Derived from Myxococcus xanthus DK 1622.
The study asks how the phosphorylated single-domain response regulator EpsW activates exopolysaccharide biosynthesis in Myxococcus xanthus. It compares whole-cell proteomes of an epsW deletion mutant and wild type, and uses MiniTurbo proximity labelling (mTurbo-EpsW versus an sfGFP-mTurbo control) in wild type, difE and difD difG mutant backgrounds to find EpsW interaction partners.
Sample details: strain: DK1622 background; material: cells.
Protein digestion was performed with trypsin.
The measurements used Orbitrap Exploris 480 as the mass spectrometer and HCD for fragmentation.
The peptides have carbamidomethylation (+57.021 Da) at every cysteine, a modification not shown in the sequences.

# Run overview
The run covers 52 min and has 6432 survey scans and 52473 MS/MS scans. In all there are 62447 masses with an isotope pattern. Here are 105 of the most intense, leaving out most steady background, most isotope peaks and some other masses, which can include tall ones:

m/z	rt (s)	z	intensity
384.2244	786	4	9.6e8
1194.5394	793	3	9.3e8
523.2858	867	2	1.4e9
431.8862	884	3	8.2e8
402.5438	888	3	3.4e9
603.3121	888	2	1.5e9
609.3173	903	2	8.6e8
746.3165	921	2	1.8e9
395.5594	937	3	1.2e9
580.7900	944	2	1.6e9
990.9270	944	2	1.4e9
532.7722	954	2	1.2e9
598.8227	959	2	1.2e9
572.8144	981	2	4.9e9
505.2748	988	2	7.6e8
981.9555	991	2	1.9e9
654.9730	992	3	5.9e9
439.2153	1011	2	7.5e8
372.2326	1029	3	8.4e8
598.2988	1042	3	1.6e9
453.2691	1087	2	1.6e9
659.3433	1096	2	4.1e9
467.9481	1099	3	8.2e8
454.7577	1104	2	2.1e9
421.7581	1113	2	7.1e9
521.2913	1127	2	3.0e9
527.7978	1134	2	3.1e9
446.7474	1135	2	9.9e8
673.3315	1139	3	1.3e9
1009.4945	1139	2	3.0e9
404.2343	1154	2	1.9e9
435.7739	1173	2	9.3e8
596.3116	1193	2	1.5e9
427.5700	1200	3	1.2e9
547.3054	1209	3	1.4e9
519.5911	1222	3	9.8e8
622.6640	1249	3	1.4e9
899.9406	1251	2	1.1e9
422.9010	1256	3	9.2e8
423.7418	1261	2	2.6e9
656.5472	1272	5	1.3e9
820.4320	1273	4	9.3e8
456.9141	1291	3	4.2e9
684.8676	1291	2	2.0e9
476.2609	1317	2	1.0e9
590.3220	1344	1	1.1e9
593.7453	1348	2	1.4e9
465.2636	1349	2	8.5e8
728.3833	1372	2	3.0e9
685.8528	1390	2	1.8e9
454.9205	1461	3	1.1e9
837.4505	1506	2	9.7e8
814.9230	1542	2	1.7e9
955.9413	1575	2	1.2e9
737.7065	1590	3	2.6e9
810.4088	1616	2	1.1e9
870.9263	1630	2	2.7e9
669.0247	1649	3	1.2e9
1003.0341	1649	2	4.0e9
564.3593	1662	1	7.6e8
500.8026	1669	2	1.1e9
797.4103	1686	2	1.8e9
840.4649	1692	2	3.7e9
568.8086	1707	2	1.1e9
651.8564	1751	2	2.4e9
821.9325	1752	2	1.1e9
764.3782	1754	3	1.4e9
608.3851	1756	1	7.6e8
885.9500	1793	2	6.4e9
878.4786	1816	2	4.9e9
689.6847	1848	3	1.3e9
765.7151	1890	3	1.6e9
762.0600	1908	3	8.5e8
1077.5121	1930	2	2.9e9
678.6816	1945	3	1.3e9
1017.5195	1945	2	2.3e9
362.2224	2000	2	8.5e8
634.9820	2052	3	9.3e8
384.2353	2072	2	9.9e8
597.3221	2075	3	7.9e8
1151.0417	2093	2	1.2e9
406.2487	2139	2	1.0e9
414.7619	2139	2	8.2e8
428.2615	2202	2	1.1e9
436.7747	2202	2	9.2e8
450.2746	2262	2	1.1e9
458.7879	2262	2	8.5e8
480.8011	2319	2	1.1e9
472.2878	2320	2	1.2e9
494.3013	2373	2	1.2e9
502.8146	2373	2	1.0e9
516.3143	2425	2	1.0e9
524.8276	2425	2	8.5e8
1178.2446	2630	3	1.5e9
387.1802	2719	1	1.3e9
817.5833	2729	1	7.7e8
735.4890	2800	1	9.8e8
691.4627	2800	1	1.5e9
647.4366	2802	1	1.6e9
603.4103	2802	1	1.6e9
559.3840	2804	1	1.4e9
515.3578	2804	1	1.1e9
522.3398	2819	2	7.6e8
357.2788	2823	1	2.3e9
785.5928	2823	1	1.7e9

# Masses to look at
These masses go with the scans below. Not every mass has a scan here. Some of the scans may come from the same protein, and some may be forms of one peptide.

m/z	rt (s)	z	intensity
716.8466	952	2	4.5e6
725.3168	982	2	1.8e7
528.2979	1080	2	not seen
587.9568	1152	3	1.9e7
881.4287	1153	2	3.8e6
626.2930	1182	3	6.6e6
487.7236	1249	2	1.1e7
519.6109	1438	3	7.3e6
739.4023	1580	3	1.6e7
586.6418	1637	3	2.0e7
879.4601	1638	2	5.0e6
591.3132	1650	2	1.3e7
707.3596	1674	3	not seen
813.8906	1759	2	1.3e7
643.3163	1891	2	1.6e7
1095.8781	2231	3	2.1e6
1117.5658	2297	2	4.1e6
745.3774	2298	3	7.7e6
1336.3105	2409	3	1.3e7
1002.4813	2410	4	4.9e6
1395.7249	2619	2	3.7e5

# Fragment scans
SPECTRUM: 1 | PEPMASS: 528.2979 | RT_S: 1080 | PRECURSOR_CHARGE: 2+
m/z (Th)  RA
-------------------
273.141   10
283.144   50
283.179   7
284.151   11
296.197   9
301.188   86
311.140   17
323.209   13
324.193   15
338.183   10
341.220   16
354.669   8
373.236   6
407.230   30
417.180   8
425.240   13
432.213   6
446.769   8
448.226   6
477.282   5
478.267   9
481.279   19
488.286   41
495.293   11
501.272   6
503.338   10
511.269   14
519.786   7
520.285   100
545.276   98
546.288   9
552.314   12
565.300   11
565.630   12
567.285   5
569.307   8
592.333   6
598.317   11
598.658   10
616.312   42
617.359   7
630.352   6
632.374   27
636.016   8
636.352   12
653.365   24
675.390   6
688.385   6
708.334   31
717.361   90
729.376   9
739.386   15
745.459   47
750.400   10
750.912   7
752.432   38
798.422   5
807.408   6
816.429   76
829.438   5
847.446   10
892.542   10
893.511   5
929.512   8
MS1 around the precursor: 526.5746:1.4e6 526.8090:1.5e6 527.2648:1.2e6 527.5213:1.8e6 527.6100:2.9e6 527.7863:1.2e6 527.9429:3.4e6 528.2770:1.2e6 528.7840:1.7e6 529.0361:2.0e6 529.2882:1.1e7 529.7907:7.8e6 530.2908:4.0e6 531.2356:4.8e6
Leading candidate: YFLETVRK
Reliability: good, 90%
Source protein: diguanylate cyclase (MXAN_5199, Q1D1X1)
Marked peaks:
283.144 a2
311.140 b2
373.236 y6(2+)
446.769 y7(2+)
503.338 y4
519.786 precursor-NH3(2+)
632.374 y5
745.459 y6
892.542 y7
Further peaks fit a co-eluting peptide: QLVTAPM[+15.9949]PGK, 2+, precursor 529.29. Ions: y3 301.188, b3 341.220, y4 448.226, y5 545.276, y6 616.312, y7 717.361, y8 816.429, y9 929.512

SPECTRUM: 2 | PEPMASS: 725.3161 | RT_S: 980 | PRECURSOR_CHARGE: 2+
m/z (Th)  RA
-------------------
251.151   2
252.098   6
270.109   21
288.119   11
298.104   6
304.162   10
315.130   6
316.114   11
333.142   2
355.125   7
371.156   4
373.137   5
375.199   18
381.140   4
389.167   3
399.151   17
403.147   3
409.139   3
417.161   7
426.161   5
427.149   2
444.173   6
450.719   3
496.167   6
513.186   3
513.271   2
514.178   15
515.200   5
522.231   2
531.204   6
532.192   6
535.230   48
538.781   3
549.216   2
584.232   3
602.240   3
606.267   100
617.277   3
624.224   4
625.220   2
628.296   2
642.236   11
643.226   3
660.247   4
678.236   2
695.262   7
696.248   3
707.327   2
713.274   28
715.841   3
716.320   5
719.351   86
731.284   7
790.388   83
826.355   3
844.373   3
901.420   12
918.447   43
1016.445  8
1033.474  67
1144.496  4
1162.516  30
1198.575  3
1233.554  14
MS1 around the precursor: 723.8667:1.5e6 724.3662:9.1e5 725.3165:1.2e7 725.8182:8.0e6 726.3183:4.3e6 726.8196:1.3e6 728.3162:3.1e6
Leading candidate: ESAEDQALACAER
Reliability: firm, 99%
Source protein: diguanylate cyclase (MXAN_5199, Q1D1X1)
Marked peaks:
270.109 b3-H2O
288.119 b3
298.104 internal AED-H2O
304.162 y2
315.130 internal DQA
316.114 internal AED
355.125 internal EDQ-H2O
373.137 internal EDQ
375.199 y3
389.167 a4
399.151 b4-H2O
403.147 internal SAED
417.161 b4
444.173 internal AEDQ
450.719 y8-H2O(2+)
514.178 b5-H2O
532.192 b5
535.230 y4
606.267 y5
617.277 y11(2+)
642.236 b6-H2O
643.226 b6-NH3
660.247 b6
713.274 b7-H2O
719.351 y6
731.284 b7
790.388 y7
826.355 b8-H2O
844.373 b8
901.420 y8-NH3
918.447 y8
1016.445 y9-NH3
1033.474 y9
1144.496 y10-H2O
1162.516 y10
1233.554 y11

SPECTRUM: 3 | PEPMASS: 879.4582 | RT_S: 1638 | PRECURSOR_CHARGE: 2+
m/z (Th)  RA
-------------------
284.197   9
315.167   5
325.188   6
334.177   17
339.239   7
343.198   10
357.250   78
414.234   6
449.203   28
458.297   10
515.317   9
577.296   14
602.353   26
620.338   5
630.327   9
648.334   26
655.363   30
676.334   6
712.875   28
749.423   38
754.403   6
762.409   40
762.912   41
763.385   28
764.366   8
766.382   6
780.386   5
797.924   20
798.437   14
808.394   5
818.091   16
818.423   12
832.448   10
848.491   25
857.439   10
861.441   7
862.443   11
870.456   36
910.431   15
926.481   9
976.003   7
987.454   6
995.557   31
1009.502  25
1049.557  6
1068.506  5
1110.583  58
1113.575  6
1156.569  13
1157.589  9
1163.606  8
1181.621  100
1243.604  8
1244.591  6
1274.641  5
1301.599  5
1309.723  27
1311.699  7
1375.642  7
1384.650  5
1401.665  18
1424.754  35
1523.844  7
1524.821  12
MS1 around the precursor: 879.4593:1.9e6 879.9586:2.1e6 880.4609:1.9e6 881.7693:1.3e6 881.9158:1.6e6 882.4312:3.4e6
Leading candidate: YAVDKADFVFSGTPIK
Reliability: firm, 99%
Source protein: diguanylate cyclase (MXAN_5199, Q1D1X1)
Marked peaks:
315.167 internal DKA
334.177 b3
339.239 y3-H2O
343.198 internal VDK
357.250 y3
414.234 internal AVDK
449.203 b4
458.297 y4
515.317 y5
577.296 b5
602.353 y6
620.338 a6
630.327 b6-H2O
648.334 b6
655.363 y12(2+)
712.875 y13(2+)
749.423 y7
762.409 y14(2+)
762.912 y14(2+) isotope
797.924 y15(2+)
848.491 y8
870.456 precursor-H2O(2+)
910.431 b8
995.557 y9
1009.502 b9
1110.583 y10
1156.569 b10
1163.606 y11-H2O
1181.621 y11
1243.604 b11
1309.723 y12
1384.650 b13-NH3
1401.665 b13
1424.754 y13

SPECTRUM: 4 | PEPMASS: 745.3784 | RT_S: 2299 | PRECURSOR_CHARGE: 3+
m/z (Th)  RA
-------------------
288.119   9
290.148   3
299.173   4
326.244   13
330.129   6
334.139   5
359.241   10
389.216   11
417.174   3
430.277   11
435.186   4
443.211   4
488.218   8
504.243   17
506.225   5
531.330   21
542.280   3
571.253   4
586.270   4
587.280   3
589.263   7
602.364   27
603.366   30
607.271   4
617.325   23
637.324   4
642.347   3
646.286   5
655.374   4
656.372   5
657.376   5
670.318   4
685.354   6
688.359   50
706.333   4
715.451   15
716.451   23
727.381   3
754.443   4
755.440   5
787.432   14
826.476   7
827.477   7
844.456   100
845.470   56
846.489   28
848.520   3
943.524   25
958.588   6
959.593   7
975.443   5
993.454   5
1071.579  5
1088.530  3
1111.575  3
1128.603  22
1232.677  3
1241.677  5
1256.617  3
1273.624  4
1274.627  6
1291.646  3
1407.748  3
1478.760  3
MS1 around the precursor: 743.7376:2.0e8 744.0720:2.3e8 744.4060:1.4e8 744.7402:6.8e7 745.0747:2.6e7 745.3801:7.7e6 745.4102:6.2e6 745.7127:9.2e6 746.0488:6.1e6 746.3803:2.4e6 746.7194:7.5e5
Leading candidate: GFETATVSEALGQVGVALDVDR
Reliability: firm, 99%
Source protein: GAF domain protein (MXAN_2370, Q1D9T3)
Marked peaks:
288.119 internal SEA
290.148 y2
299.173 internal LGQ
330.129 internal DVD
334.139 b3
389.216 y3
417.174 b4-H2O
435.186 b4
443.211 internal LDVD
488.218 b5-H2O
504.243 y4
506.225 b5
589.263 b6-H2O
607.271 b6
617.325 y5
688.359 y6
706.333 b7
787.432 y7
844.456 y8
943.524 y9
975.443 b10-H2O
993.454 b10
1071.579 y10
1088.530 b11-H2O
1111.575 y11-NH3
1128.603 y11
1241.677 y12
1273.624 b13-H2O
1274.627 b13-H2O isotope

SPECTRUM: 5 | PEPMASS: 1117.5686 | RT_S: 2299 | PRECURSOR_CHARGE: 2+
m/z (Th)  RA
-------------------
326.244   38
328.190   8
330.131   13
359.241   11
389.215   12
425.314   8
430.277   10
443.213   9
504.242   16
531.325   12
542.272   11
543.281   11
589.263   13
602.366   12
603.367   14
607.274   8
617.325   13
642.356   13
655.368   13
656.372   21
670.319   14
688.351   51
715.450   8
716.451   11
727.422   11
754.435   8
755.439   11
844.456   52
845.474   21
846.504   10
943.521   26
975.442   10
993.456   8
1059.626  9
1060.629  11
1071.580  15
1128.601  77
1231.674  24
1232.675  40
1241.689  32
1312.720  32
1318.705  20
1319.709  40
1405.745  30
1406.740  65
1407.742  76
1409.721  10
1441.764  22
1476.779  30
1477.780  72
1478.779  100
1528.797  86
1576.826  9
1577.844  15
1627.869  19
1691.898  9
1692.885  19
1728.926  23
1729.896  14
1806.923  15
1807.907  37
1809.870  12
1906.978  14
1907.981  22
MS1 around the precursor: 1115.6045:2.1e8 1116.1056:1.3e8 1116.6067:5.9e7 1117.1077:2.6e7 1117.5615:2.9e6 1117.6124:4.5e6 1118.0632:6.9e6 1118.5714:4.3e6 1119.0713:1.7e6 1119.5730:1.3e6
The same neutral mass as scan 4, in a different charge state and at about the same time. The peaks in common include that scan's y3, y4, y5, y8, y9, y10, y11 and y12.
Leading candidate: GFETATVSEALGQVGVALDVDR
Reliability: firm, 99%
Source protein: GAF domain protein (MXAN_2370, Q1D9T3)
Marked peaks:
330.131 internal DVD
389.215 y3
443.213 internal LDVD
504.242 y4
589.263 b6-H2O
607.274 b6
617.325 y5
844.456 y8
943.521 y9
975.442 b10-H2O
993.456 b10
1071.580 y10
1128.601 y11
1241.689 y12
1312.720 y13
1441.764 y14
1528.797 y15
1627.869 y16
1728.926 y17

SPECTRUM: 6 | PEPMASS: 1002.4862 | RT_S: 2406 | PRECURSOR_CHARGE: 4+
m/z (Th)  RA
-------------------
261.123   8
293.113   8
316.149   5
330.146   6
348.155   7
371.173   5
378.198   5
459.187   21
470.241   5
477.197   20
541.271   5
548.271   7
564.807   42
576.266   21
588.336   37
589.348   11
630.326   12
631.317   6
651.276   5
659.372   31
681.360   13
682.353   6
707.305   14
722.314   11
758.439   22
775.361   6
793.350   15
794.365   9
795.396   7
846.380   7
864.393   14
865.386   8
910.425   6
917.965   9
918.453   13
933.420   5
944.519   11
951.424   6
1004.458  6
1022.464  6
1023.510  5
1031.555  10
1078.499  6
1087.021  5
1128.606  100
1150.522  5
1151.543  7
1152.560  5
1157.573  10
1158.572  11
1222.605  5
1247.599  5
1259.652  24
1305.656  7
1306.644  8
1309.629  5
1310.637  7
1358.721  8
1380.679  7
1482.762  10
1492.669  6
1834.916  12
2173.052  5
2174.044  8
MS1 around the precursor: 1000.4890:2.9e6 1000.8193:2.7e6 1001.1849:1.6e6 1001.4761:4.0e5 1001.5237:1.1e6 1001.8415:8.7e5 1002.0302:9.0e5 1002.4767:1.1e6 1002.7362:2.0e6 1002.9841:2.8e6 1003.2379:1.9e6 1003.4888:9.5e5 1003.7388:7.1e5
Leading candidate: YEWTAAAASAQLDNPELQNVPYSEVMPSWVAPLSSGK
Reliability: firm, 99%
Source protein: GAF domain protein (MXAN_2370, Q1D9T3)
Marked peaks:
261.123 internal PY
293.113 b2
316.149 internal SEV
330.146 internal PYS-H2O
348.155 internal PYS
371.173 internal PSW
378.198 y4
470.241 internal PSWV
477.197 internal PYSE
564.807 y11(2+)
576.266 internal PYSEV
588.336 y6
630.326 y12(2+)
651.276 b5
659.372 y7
681.360 internal PELQNV
707.305 internal PYSEVM
722.314 b6
758.439 y8
793.350 b7
846.380 b8-H2O
864.393 b8
917.965 y17(2+)
933.420 b9-H2O
944.519 y9
951.424 b9
1004.458 b10-H2O
1022.464 b10
1031.555 y10
1128.606 y11
1150.522 b11
1259.652 y12
1306.644 y24-NH3(2+)
1358.721 y13
1492.669 b14
1834.916 y17
2173.052 b20
2174.044 b20 isotope

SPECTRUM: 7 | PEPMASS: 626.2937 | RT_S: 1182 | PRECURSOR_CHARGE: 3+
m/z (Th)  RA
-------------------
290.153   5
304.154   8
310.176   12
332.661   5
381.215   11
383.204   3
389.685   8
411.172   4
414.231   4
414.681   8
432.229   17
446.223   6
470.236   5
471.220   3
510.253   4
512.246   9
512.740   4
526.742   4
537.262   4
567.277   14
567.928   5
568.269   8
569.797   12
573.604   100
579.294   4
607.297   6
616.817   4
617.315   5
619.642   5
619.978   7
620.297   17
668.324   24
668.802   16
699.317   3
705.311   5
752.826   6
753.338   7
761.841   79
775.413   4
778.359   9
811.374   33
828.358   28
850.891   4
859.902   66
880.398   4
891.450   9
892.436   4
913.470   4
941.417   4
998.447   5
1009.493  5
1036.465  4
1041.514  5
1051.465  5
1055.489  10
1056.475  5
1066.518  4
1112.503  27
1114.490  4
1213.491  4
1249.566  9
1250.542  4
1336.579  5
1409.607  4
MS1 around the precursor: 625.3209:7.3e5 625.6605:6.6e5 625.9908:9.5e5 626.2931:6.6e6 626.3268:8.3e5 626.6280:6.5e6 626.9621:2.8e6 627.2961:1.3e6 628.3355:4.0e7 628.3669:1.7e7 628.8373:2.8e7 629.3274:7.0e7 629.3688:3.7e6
Leading candidate: GTPVWSHGGGLCTGEAYK
Reliability: firm, 99%
Source protein: YdhG-like domain-containing protein (MXAN_5406, Q1D1C0)
Marked peaks:
310.176 y2
381.215 y3
383.204 internal PVW
414.681 y7(2+)
471.220 y8(2+)
510.253 y4
567.277 y5
573.604 y16(3+)
607.297 internal PVWSH
668.324 y6
668.802 y13(2+)
761.841 y14(2+)
811.374 y15(2+)
828.358 y7
850.891 y16-H2O(2+)
859.902 y16(2+)
1055.489 y10
1112.503 y11
1249.566 y12

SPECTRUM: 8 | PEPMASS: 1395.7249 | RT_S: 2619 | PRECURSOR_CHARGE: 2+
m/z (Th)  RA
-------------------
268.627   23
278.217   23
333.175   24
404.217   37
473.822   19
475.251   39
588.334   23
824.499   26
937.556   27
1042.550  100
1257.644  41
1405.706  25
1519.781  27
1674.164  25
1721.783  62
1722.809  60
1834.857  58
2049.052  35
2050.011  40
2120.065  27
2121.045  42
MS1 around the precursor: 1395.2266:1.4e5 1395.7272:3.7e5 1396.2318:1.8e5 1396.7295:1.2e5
Leading candidate: VTISLGVATLLDSDFSQPEDLIAAADK via the M+1 peak
Reliability: good, 90%
Source protein: diguanylate cyclase (MXAN_5199, Q1D1X1)
Marked peaks:
333.175 y3
404.217 y4
475.251 y5
588.334 y6
824.499 b9-H2O
937.556 b10-H2O
1042.550 y10
1257.644 y12
1721.783 y16
1834.857 y17
2120.065 y20

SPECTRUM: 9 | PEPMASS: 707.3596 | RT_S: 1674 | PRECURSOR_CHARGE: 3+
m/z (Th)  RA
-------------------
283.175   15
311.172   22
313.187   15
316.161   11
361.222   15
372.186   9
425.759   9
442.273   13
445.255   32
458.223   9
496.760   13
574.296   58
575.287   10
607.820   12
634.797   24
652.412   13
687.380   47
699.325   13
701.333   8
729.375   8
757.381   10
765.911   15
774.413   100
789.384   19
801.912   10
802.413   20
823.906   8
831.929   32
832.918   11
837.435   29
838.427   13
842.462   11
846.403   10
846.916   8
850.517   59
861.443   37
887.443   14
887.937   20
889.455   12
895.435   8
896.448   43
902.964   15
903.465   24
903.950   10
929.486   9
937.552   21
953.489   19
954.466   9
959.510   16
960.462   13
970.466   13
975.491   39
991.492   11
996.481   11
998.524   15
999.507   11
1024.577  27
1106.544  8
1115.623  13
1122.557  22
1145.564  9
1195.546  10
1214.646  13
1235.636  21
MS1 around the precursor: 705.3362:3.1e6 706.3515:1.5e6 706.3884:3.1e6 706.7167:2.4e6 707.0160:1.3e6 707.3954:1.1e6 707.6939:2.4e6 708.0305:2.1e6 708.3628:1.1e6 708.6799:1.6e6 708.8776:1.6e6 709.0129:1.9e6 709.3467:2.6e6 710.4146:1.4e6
Leading candidate: GASLEDPSKLFNSSLEGNVR
Reliability: firm, 99%
Source protein: YdhG-like domain-containing protein (MXAN_5406, Q1D1C0)
Marked peaks:
311.172 b4-H2O
313.187 internal PSK
445.255 y4
458.223 b5
574.296 y5
687.380 y6
757.381 y7-NH3
765.911 y14-NH3(2+)
774.413 y7
831.929 y15(2+)
838.427 b16(2+)
861.443 y8
887.443 y16-H2O(2+)
887.937 y16-NH3(2+)
896.448 y16(2+)
975.491 y9
998.524 b10
1122.557 y10
1235.636 y11
Further peaks fit a co-eluting peptide: LAGFSSPTPLPVAR, 2+, precursor 706.90. Ions: y6 652.412, y8 850.517, y9 937.552, y10 1024.577

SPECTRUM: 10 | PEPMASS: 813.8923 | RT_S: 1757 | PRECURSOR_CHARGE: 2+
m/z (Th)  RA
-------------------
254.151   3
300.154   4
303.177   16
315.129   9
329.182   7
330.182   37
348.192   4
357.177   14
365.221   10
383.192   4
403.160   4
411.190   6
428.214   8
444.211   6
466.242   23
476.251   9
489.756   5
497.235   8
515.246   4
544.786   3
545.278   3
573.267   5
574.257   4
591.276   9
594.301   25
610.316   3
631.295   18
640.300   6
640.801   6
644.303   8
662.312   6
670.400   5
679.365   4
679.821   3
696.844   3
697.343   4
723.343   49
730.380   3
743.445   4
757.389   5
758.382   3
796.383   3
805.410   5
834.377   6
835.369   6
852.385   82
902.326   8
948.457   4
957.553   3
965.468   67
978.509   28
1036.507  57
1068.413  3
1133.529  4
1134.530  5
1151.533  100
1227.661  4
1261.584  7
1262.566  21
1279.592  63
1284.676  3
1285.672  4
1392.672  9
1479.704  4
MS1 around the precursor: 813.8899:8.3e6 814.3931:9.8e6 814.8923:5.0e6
Leading candidate: FSIQDALEEQYQR
Reliability: firm, 99%
Source protein: diguanylate cyclase (MXAN_5199, Q1D1X1)
Marked peaks:
300.154 internal DAL
303.177 y2
315.129 internal QDA
329.182 internal SIQ
330.182 b3-H2O
348.192 b3
357.177 internal IQD
428.214 internal IQDA
444.211 internal SIQD
466.242 y3
476.251 b4
573.267 b5-H2O
574.257 b5-NH3
591.276 b5
594.301 y4
631.295 y10-H2O(2+)
640.300 y10(2+)
640.801 y10(2+) isotope
644.303 b6-H2O
662.312 b6
696.844 y11(2+)
697.343 y11(2+) isotope
723.343 y5
757.389 b7-H2O
834.377 y6-H2O
852.385 y6
965.468 y7
1036.507 y8
1133.529 y9-H2O
1134.530 y9-H2O isotope
1151.533 y9
1261.584 y10-H2O
1262.566 y10-NH3
1279.592 y10
1392.672 y11
1479.704 y12

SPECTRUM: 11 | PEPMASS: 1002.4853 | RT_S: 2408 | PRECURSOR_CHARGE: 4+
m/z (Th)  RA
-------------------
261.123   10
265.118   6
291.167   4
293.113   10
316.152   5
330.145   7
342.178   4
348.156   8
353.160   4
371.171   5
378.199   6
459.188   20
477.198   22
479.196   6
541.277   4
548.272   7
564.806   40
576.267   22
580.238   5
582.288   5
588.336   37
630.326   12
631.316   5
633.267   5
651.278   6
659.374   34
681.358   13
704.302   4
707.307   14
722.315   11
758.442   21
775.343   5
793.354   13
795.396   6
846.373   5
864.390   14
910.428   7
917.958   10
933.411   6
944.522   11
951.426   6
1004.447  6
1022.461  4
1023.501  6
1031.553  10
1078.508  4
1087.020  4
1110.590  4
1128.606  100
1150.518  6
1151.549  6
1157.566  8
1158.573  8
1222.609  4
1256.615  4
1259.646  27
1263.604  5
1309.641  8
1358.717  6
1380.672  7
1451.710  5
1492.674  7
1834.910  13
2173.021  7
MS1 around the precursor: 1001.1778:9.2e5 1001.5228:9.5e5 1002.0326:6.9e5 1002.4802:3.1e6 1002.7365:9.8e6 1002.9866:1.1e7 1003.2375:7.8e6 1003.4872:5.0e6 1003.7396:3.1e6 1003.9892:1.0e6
The same precursor as scan 6 and at about the same time. The peaks in common include that scan's y10, y11, y11(2+), y12, y12(2+), y13, y17 and y17(2+).
Leading candidate: YEWTAAAASAQLDNPELQNVPYSEVMPSWVAPLSSGK
Reliability: firm, 99%
Source protein: GAF domain protein (MXAN_2370, Q1D9T3)
Marked peaks:
261.123 internal PY
265.118 a2
291.167 y3
293.113 b2
316.152 internal SEV
330.145 internal PYS-H2O
342.178 internal QNV
348.156 internal PYS
353.160 internal PSW-H2O
371.171 internal PSW
378.199 y4
477.198 internal PYSE
479.196 b3
541.277 internal PSWVA
564.806 y11(2+)
576.267 internal PYSEV
580.238 b4
582.288 internal PELQN
588.336 y6
630.326 y12(2+)
633.267 b5-H2O
651.278 b5
659.374 y7
681.358 internal PELQNV
704.302 b6-H2O
707.307 internal PYSEVM
722.315 b6
758.442 y8
775.343 b7-H2O
793.354 b7
846.373 b8-H2O
864.390 b8
917.958 y17(2+)
933.411 b9-H2O
944.522 y9
951.426 b9
1004.447 b10-H2O
1022.461 b10
1031.553 y10
1110.590 y11-H2O
1128.606 y11
1150.518 b11
1259.646 y12
1263.604 b12
1358.717 y13
1492.674 b14
1834.910 y17
2173.021 b20

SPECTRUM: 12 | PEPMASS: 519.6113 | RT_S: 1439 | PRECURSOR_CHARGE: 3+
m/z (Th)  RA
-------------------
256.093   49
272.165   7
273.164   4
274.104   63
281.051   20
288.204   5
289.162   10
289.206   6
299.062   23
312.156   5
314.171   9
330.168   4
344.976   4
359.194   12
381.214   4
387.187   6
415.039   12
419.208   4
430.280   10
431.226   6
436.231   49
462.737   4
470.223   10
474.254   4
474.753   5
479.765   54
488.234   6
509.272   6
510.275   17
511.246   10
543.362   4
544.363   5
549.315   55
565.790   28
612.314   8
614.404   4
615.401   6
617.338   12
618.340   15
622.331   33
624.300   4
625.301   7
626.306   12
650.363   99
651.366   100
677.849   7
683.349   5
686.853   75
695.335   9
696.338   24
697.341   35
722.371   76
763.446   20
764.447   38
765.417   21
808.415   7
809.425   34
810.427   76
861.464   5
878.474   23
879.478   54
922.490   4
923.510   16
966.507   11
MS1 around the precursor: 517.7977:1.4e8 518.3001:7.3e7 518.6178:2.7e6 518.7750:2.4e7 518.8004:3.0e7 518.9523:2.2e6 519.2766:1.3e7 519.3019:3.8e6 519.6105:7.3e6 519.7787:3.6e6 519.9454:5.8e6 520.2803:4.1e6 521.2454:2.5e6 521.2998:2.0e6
Leading candidate: IAELGDWRGEALAR
Reliability: good, 90%
Source protein: YdhG-like domain-containing protein (MXAN_5406, Q1D1C0)
Marked peaks:
314.171 b3
430.280 y4
462.737 b8-NH3(2+)
479.765 y8(2+)
565.790 y10(2+)
622.331 y11(2+)
677.849 y12-H2O(2+)
683.349 b13-NH3(2+)
686.853 y12(2+)
722.371 y13(2+)

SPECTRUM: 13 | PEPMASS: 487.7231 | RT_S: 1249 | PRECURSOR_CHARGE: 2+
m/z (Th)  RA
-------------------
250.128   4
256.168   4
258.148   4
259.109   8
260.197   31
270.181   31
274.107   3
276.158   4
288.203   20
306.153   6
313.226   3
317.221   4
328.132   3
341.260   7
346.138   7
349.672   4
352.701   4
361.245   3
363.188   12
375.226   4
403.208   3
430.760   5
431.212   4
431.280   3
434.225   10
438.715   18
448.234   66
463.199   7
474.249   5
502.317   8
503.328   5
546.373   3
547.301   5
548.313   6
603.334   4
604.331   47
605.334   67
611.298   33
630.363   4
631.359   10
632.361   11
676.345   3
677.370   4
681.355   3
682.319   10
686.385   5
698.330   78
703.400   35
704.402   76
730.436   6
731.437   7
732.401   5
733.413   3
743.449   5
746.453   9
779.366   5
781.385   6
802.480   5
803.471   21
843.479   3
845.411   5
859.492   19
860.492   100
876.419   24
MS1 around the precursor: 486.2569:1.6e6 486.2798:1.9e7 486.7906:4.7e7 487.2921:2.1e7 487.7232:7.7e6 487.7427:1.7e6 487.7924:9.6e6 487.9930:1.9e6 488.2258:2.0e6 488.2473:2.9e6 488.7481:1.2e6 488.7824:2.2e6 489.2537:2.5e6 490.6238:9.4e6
Leading candidate: EFSYCLR
Reliability: firm, 99%
Source protein: diguanylate cyclase (MXAN_5199, Q1D1X1)
Marked peaks:
259.109 b2-H2O
288.203 y2
306.153 y4(2+)
346.138 b3-H2O
349.672 y5(2+)
431.212 y3-NH3
448.234 y3
611.298 y4
698.330 y5
Further peaks fit a co-eluting peptide: IGVVGLASEK, 2+, precursor 486.79. Ions: b3 270.181, y2 276.158, y3 363.188, y4 434.225, y6 604.331, y7 703.400, y9 859.492

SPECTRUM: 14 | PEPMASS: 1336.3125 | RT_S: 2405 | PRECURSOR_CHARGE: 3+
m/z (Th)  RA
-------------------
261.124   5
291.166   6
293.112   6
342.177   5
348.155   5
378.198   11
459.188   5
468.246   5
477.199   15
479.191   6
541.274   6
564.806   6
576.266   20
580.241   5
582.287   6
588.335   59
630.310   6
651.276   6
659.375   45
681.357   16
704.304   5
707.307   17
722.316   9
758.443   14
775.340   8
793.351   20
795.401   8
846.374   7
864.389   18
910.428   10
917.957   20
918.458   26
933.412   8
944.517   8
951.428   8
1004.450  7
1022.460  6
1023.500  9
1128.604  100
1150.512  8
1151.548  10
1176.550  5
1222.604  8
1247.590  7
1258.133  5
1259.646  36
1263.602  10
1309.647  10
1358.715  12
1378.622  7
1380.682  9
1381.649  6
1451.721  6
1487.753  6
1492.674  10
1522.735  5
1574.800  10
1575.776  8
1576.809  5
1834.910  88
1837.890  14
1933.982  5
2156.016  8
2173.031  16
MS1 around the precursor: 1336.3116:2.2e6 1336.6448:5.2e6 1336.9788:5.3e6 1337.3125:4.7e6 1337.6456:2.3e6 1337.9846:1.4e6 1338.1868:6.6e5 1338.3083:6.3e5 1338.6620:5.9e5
The same neutral mass as scan 6, in a different charge state and at about the same time. Recurring here: scan 6's y8, y9, y11, y11(2+), y12, y13, y17 and y17(2+).
Leading candidate: YEWTAAAASAQLDNPELQNVPYSEVMPSWVAPLSSGK
Reliability: firm, 99%
Source protein: GAF domain protein (MXAN_2370, Q1D9T3)
Marked peaks:
261.124 internal PY
291.166 y3
293.112 b2
342.177 internal QNV
348.155 internal PYS
378.198 y4
468.246 internal PELQ
477.199 internal PYSE
479.191 b3
541.274 internal PSWVA
564.806 y11(2+)
576.266 internal PYSEV
580.241 b4
582.287 internal PELQN
588.335 y6
651.276 b5
659.375 y7
681.357 internal PELQNV
704.304 b6-H2O
707.307 internal PYSEVM
722.316 b6
758.443 y8
775.340 b7-H2O
793.351 b7
846.374 b8-H2O
864.389 b8
917.957 y17(2+)
918.458 y17(2+) isotope
933.412 b9-H2O
944.517 y9
951.428 b9
1004.450 b10-H2O
1022.460 b10
1128.604 y11
1150.512 b11
1258.133 y23(2+)
1259.646 y12
1263.602 b12
1358.715 y13
1378.622 b13
1487.753 y14
1492.674 b14
1574.800 y15
1834.910 y17
1933.982 y18
2156.016 b20-NH3
2173.031 b20

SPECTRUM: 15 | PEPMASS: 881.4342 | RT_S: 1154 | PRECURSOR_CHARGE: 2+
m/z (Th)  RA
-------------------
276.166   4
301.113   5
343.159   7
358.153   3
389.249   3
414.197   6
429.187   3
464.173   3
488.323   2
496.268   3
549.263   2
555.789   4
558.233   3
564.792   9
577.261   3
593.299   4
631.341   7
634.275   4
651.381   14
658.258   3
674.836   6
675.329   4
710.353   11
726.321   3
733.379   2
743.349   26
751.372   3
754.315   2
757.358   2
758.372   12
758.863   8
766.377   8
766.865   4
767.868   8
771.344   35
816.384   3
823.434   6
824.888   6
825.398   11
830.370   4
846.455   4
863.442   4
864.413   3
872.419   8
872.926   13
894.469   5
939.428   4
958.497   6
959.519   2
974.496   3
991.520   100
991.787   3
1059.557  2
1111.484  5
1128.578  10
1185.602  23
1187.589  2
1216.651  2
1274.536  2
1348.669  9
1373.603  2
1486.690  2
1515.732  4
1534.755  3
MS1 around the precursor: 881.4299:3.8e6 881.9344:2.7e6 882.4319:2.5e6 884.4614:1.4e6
Leading candidate: INDAYGHPAGDYVLTR
Reliability: firm, 99%
Source protein: diguanylate cyclase (MXAN_5199, Q1D1X1)
Marked peaks:
276.166 y2
301.113 internal NDA
343.159 b3
358.153 internal YGH
389.249 y3
414.197 b4
429.187 internal AYGH
488.323 y4
496.268 y9(2+)
549.263 a5
555.789 y10-H2O(2+)
564.792 y10(2+)
577.261 b5
593.299 y11(2+)
634.275 b6
651.381 y5
674.836 y12(2+)
710.353 y13(2+)
743.349 a7
754.315 b7-NH3
758.863 y14-H2O(2+)
767.868 y14(2+)
771.344 b7
816.384 y15-NH3(2+)
823.434 y7
824.888 y15(2+)
872.419 precursor-H2O(2+)
872.926 precursor-NH3(2+)
894.469 y8
939.428 b9
974.496 y9-NH3
991.520 y9
1111.484 b11
1128.578 y10
1185.602 y11
1274.536 b12
1348.669 y12
1373.603 b13
1486.690 b14

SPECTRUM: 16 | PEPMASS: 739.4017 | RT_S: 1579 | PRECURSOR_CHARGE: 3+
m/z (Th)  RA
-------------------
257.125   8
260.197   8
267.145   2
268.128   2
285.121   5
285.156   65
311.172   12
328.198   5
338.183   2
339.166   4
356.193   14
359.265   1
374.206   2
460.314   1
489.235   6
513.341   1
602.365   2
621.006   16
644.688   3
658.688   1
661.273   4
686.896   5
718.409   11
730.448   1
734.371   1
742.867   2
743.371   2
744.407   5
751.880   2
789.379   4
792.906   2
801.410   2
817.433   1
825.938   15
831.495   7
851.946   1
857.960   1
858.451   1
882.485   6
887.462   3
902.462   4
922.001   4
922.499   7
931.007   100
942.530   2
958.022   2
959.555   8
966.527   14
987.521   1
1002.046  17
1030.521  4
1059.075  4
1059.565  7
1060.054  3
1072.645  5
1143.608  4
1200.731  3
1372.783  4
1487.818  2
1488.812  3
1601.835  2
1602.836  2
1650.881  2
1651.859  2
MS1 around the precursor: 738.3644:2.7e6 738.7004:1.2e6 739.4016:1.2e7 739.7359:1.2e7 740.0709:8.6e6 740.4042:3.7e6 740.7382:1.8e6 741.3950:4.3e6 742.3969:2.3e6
Leading candidate: VNAAPLYDGDKIQIGSNTVLK
Reliability: firm, 99%
Source protein: diguanylate cyclase (MXAN_5199, Q1D1X1)
Marked peaks:
257.125 internal NAA
260.197 y2
267.145 b3-H2O
268.128 b3-NH3
285.156 b3
328.198 a4
338.183 b4-H2O
339.166 b4-NH3
356.193 b4
359.265 y3
374.206 internal PLY
460.314 y4
489.235 internal PLYD
644.688 y18(3+)
686.896 y13(2+)
718.409 y7
744.407 y14(2+)
817.433 y15-NH3(2+)
825.938 y15(2+)
831.495 y8
882.485 y16(2+)
922.001 y17-H2O(2+)
922.499 y17-NH3(2+)
931.007 y17(2+)
942.530 y9-NH3
958.022 y18-NH3(2+)
959.555 y9
966.527 y18(2+)
1002.046 y19(2+)
1059.075 y20(2+)
1072.645 y10
1200.731 y11
1372.783 y13
1487.818 y14
1488.812 y14 isotope
1650.881 y15

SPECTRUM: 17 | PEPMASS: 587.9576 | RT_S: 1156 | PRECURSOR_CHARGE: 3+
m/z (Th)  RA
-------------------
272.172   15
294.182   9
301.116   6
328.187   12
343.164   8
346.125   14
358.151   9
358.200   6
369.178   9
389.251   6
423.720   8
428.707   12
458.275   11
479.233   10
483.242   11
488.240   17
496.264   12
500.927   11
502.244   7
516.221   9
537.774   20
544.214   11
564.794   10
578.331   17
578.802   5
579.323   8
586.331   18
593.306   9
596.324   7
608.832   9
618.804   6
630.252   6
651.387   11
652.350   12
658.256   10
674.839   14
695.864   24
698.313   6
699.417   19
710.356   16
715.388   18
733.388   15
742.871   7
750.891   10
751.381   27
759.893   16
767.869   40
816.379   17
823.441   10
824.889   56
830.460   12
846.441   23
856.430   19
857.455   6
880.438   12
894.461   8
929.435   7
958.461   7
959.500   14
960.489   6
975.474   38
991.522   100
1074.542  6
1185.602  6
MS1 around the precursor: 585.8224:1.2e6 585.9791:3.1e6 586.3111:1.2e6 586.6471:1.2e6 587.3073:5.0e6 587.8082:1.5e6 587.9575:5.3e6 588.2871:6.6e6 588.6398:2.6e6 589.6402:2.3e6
The same neutral mass as scan 15, in a different charge state and at about the same time. Shared peaks include scan 15's y9(2+), y10(2+), y11, y11(2+), y12(2+), y13(2+), y14(2+) and y15(2+).
Leading candidate: INDAYGHPAGDYVLTR
Reliability: firm, 99%
Source protein: diguanylate cyclase (MXAN_5199, Q1D1X1)
Marked peaks:
301.116 internal NDA
343.164 b3
358.151 internal YGH
389.251 y3
496.264 y9(2+)
564.794 y10(2+)
593.306 y11(2+)
651.387 y5
674.839 y12(2+)
710.356 y13(2+)
767.869 y14(2+)
816.379 y15-NH3(2+)
824.889 y15(2+)
894.461 y8
991.522 y9
1185.602 y11
Further peaks fit a co-eluting peptide: VVEMHGNLFK, 2+, precursor 587.31. Ions: y2 294.182, b3 328.187, y5 578.331, y6 715.388, b8 880.438, y8 975.474, y9 1074.542

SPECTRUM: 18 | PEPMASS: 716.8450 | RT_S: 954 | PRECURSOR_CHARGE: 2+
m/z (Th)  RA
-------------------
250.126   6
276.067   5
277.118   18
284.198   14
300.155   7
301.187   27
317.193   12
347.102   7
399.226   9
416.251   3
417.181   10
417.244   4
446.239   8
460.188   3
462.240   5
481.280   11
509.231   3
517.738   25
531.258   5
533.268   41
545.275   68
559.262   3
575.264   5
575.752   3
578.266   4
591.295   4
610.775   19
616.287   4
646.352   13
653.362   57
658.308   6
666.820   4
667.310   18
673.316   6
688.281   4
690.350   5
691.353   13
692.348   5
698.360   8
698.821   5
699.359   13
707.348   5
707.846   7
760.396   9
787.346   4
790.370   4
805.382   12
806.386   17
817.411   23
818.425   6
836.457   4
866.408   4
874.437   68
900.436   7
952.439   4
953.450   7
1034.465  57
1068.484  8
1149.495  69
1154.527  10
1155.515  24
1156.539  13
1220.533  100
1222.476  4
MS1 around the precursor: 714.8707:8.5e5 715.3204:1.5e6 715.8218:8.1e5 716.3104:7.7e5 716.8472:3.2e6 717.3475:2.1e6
Leading candidate: VLADCGGNISEAAR
Reliability: firm, 99%
Source protein: DNA-binding response regulator, Fis family (MXAN_6980, Q1CWX9)
Marked peaks:
276.067 internal DC
284.198 b3
300.155 internal LAD
317.193 y3
347.102 internal ADC
399.226 b4
446.239 y4
460.188 internal LADC
509.231 y10-NH3(2+)
517.738 y10(2+)
531.258 a5
533.268 y5
559.262 b5
610.775 y12(2+)
616.287 b6
646.352 y6
658.308 y13-H2O(2+)
667.310 y13(2+)
707.846 precursor-H2O(2+)
760.396 y7
787.346 b8
817.411 y8
874.437 y9
900.436 b9
1034.465 y10
1149.495 y11
1220.533 y12

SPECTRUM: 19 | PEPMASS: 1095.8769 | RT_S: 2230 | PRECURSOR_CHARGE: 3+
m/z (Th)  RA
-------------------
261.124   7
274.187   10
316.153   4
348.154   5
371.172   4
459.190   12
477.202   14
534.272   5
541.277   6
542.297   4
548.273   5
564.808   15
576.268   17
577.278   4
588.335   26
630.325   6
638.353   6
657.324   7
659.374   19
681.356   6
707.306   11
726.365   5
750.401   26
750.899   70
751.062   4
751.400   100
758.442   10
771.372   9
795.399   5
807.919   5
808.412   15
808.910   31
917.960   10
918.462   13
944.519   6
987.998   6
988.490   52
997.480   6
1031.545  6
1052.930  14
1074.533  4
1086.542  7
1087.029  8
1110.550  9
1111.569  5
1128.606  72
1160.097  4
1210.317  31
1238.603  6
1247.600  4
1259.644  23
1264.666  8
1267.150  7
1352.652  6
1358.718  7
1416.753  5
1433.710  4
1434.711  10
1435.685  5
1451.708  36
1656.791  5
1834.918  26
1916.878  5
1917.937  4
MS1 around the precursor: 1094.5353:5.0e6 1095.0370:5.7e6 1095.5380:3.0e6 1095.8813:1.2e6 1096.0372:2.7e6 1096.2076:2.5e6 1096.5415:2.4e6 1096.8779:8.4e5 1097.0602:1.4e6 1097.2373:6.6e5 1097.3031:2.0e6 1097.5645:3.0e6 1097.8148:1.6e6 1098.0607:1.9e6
Against scan 11, this peptide measures about 721.30 Da lighter. Shared peaks include that scan's y10, y11, y11(2+), y12, y12(2+), y13, y17 and y17(2+). Moved by the same mass: that scan's b12 to 542.297 (b6 here), b14 to 771.372 (b8 here), b20 to 1451.708 (b14 here).
Leading candidate: AASAQLDNPELQNVPYSEVMPSWVAPLSSGK
Reliability: firm, 99%
Source protein: GAF domain protein (MXAN_2370, Q1D9T3)
Marked peaks:
316.153 internal SEV
348.154 internal PYS
371.172 internal PSW
477.202 internal PYSE
541.277 internal PSWVA
542.297 b6
564.808 y11(2+)
576.268 internal PYSEV
588.335 y6
630.325 y12(2+)
657.324 b7
659.374 y7
681.356 internal PELQNV
707.306 internal PYSEVM
758.442 y8
771.372 b8
917.960 y17(2+)
918.462 y17(2+) isotope
944.519 y9
1031.545 y10
1110.550 b11
1111.569 y11-NH3
1128.606 y11
1238.603 b12
1259.644 y12
1352.652 b13
1358.718 y13
1433.710 b14-H2O
1434.711 b14-NH3
1451.708 b14
1834.918 y17

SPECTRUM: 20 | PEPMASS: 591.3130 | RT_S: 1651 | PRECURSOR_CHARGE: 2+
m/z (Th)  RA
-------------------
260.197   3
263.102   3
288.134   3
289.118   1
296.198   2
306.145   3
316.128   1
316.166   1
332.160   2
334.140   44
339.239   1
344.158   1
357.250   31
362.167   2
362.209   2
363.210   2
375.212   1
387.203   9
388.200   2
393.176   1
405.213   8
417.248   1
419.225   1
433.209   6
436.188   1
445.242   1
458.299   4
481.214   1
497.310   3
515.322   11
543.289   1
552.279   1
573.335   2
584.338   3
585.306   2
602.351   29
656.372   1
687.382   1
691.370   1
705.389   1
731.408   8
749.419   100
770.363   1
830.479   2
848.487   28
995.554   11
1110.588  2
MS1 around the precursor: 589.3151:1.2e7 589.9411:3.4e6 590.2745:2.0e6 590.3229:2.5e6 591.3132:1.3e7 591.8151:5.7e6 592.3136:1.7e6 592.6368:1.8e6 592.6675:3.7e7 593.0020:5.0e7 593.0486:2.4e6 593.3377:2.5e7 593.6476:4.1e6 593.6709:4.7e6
Compared with scan 3, the neutral mass is about 576.29 Da lighter. The peaks in common include scan 3's y3, y4, y5, y6, y7, y8, y9 and y10. Moved by the same mass: scan 3's b8 to 334.140 (b3 here), b9 to 433.209 (b4 here).
Leading candidate: ADFVFSGTPIK
Reliability: firm, 99%
Source protein: diguanylate cyclase (MXAN_5199, Q1D1X1)
Marked peaks:
260.197 y2
263.102 internal DF
306.145 a3
316.128 b3-H2O
334.140 b3
339.239 y3-H2O
357.250 y3
375.212 y7(2+)
393.176 internal FSGT
405.213 a4
433.209 b4
458.299 y4
497.310 y5-H2O
515.322 y5
584.338 y6-H2O
602.351 y6
731.408 y7-H2O
749.419 y7
830.479 y8-H2O
848.487 y8
995.554 y9
1110.588 y10

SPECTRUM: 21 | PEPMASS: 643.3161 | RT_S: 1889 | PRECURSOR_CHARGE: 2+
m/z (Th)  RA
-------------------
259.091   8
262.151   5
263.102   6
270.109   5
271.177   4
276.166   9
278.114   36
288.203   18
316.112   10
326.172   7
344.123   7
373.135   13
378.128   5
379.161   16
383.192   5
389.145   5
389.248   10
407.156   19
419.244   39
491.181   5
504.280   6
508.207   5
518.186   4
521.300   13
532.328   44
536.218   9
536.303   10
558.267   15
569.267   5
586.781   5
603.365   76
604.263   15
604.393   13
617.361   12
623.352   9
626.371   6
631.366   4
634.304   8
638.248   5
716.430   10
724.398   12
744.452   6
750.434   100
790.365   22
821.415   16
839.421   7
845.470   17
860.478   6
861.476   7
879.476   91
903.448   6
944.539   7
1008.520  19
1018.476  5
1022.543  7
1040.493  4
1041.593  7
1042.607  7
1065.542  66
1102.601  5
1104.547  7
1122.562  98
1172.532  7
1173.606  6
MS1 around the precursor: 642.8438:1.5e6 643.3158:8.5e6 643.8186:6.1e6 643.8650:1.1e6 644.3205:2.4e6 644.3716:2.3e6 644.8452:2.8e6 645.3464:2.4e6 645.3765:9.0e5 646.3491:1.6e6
Leading candidate: YGGEEFALMLR
Reliability: firm, 99%
Source protein: diguanylate cyclase (MXAN_5199, Q1D1X1)
Marked peaks:
259.091 internal EE
271.177 y2-NH3
278.114 b3
288.203 y2
316.112 internal GEE
373.135 internal GGEE
379.161 a4
389.145 b4-H2O
407.156 b4
419.244 y3
518.186 b5-H2O
532.328 y4
603.365 y5
750.434 y6
879.476 y7
1008.520 y8
1065.542 y9
1104.547 y10-H2O
1122.562 y10

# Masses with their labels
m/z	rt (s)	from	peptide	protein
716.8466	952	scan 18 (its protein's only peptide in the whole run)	VLADCGGNISEAAR	DNA-binding response regulator, Fis family (Q1CWX9) (rests on one peptide)
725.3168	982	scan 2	ESAEDQALACAER	diguanylate cyclase (Q1D1X1)
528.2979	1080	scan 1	YFLETVRK	diguanylate cyclase (Q1D1X1)
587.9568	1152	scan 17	INDAYGHPAGDYVLTR	diguanylate cyclase (Q1D1X1)
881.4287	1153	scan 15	INDAYGHPAGDYVLTR	diguanylate cyclase (Q1D1X1)
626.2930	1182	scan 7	GTPVWSHGGGLCTGEAYK	YdhG-like domain-containing protein (Q1D1C0)
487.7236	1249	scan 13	EFSYCLR	diguanylate cyclase (Q1D1X1)
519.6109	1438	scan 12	IAELGDWRGEALAR	YdhG-like domain-containing protein (Q1D1C0)
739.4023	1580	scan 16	VNAAPLYDGDKIQIGSNTVLK	diguanylate cyclase (Q1D1X1)
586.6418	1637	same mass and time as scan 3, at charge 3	YAVDKADFVFSGTPIK	diguanylate cyclase (Q1D1X1)
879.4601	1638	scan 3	YAVDKADFVFSGTPIK	diguanylate cyclase (Q1D1X1)
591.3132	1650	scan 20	ADFVFSGTPIK	diguanylate cyclase (Q1D1X1)
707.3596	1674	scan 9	GASLEDPSKLFNSSLEGNVR	YdhG-like domain-containing protein (Q1D1C0)
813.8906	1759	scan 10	FSIQDALEEQYQR	diguanylate cyclase (Q1D1X1)
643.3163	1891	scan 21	YGGEEFALMLR	diguanylate cyclase (Q1D1X1)
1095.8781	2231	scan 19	AASAQLDNPELQNVPYSEVMPSWVAPLSSGK	GAF domain protein (Q1D9T3)
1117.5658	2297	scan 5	GFETATVSEALGQVGVALDVDR	GAF domain protein (Q1D9T3)
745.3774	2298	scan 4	GFETATVSEALGQVGVALDVDR	GAF domain protein (Q1D9T3)
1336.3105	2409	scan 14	YEWTAAAASAQLDNPELQNVPYSEVMPSWVAPLSSGK	GAF domain protein (Q1D9T3)
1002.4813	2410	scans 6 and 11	YEWTAAAASAQLDNPELQNVPYSEVMPSWVAPLSSGK	GAF domain protein (Q1D9T3)
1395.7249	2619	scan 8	VTISLGVATLLDSDFSQPEDLIAAADK via the M+1 peak	diguanylate cyclase (Q1D1X1)

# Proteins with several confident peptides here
- Scans 1, 2, 3, 8, 10, 13, 15, 16, 17, 20 and 21: 10 peptides of diguanylate cyclase (MXAN_5199, Q1D1X1). These scans cover residues 101-134, 153-167, 185-200, 218-241 and 244-286 of its 307 residues.
- Scans 4, 5, 6, 11, 14 and 19: 3 peptides of GAF domain protein (MXAN_2370, Q1D9T3). These scans cover residues 11-32 and 52-88 of its 186 residues.
- Scans 7, 9 and 12: 3 peptides of YdhG-like domain-containing protein (MXAN_5406, Q1D1C0). These scans cover residues 20-33, 53-70 and 80-99 of its 137 residues.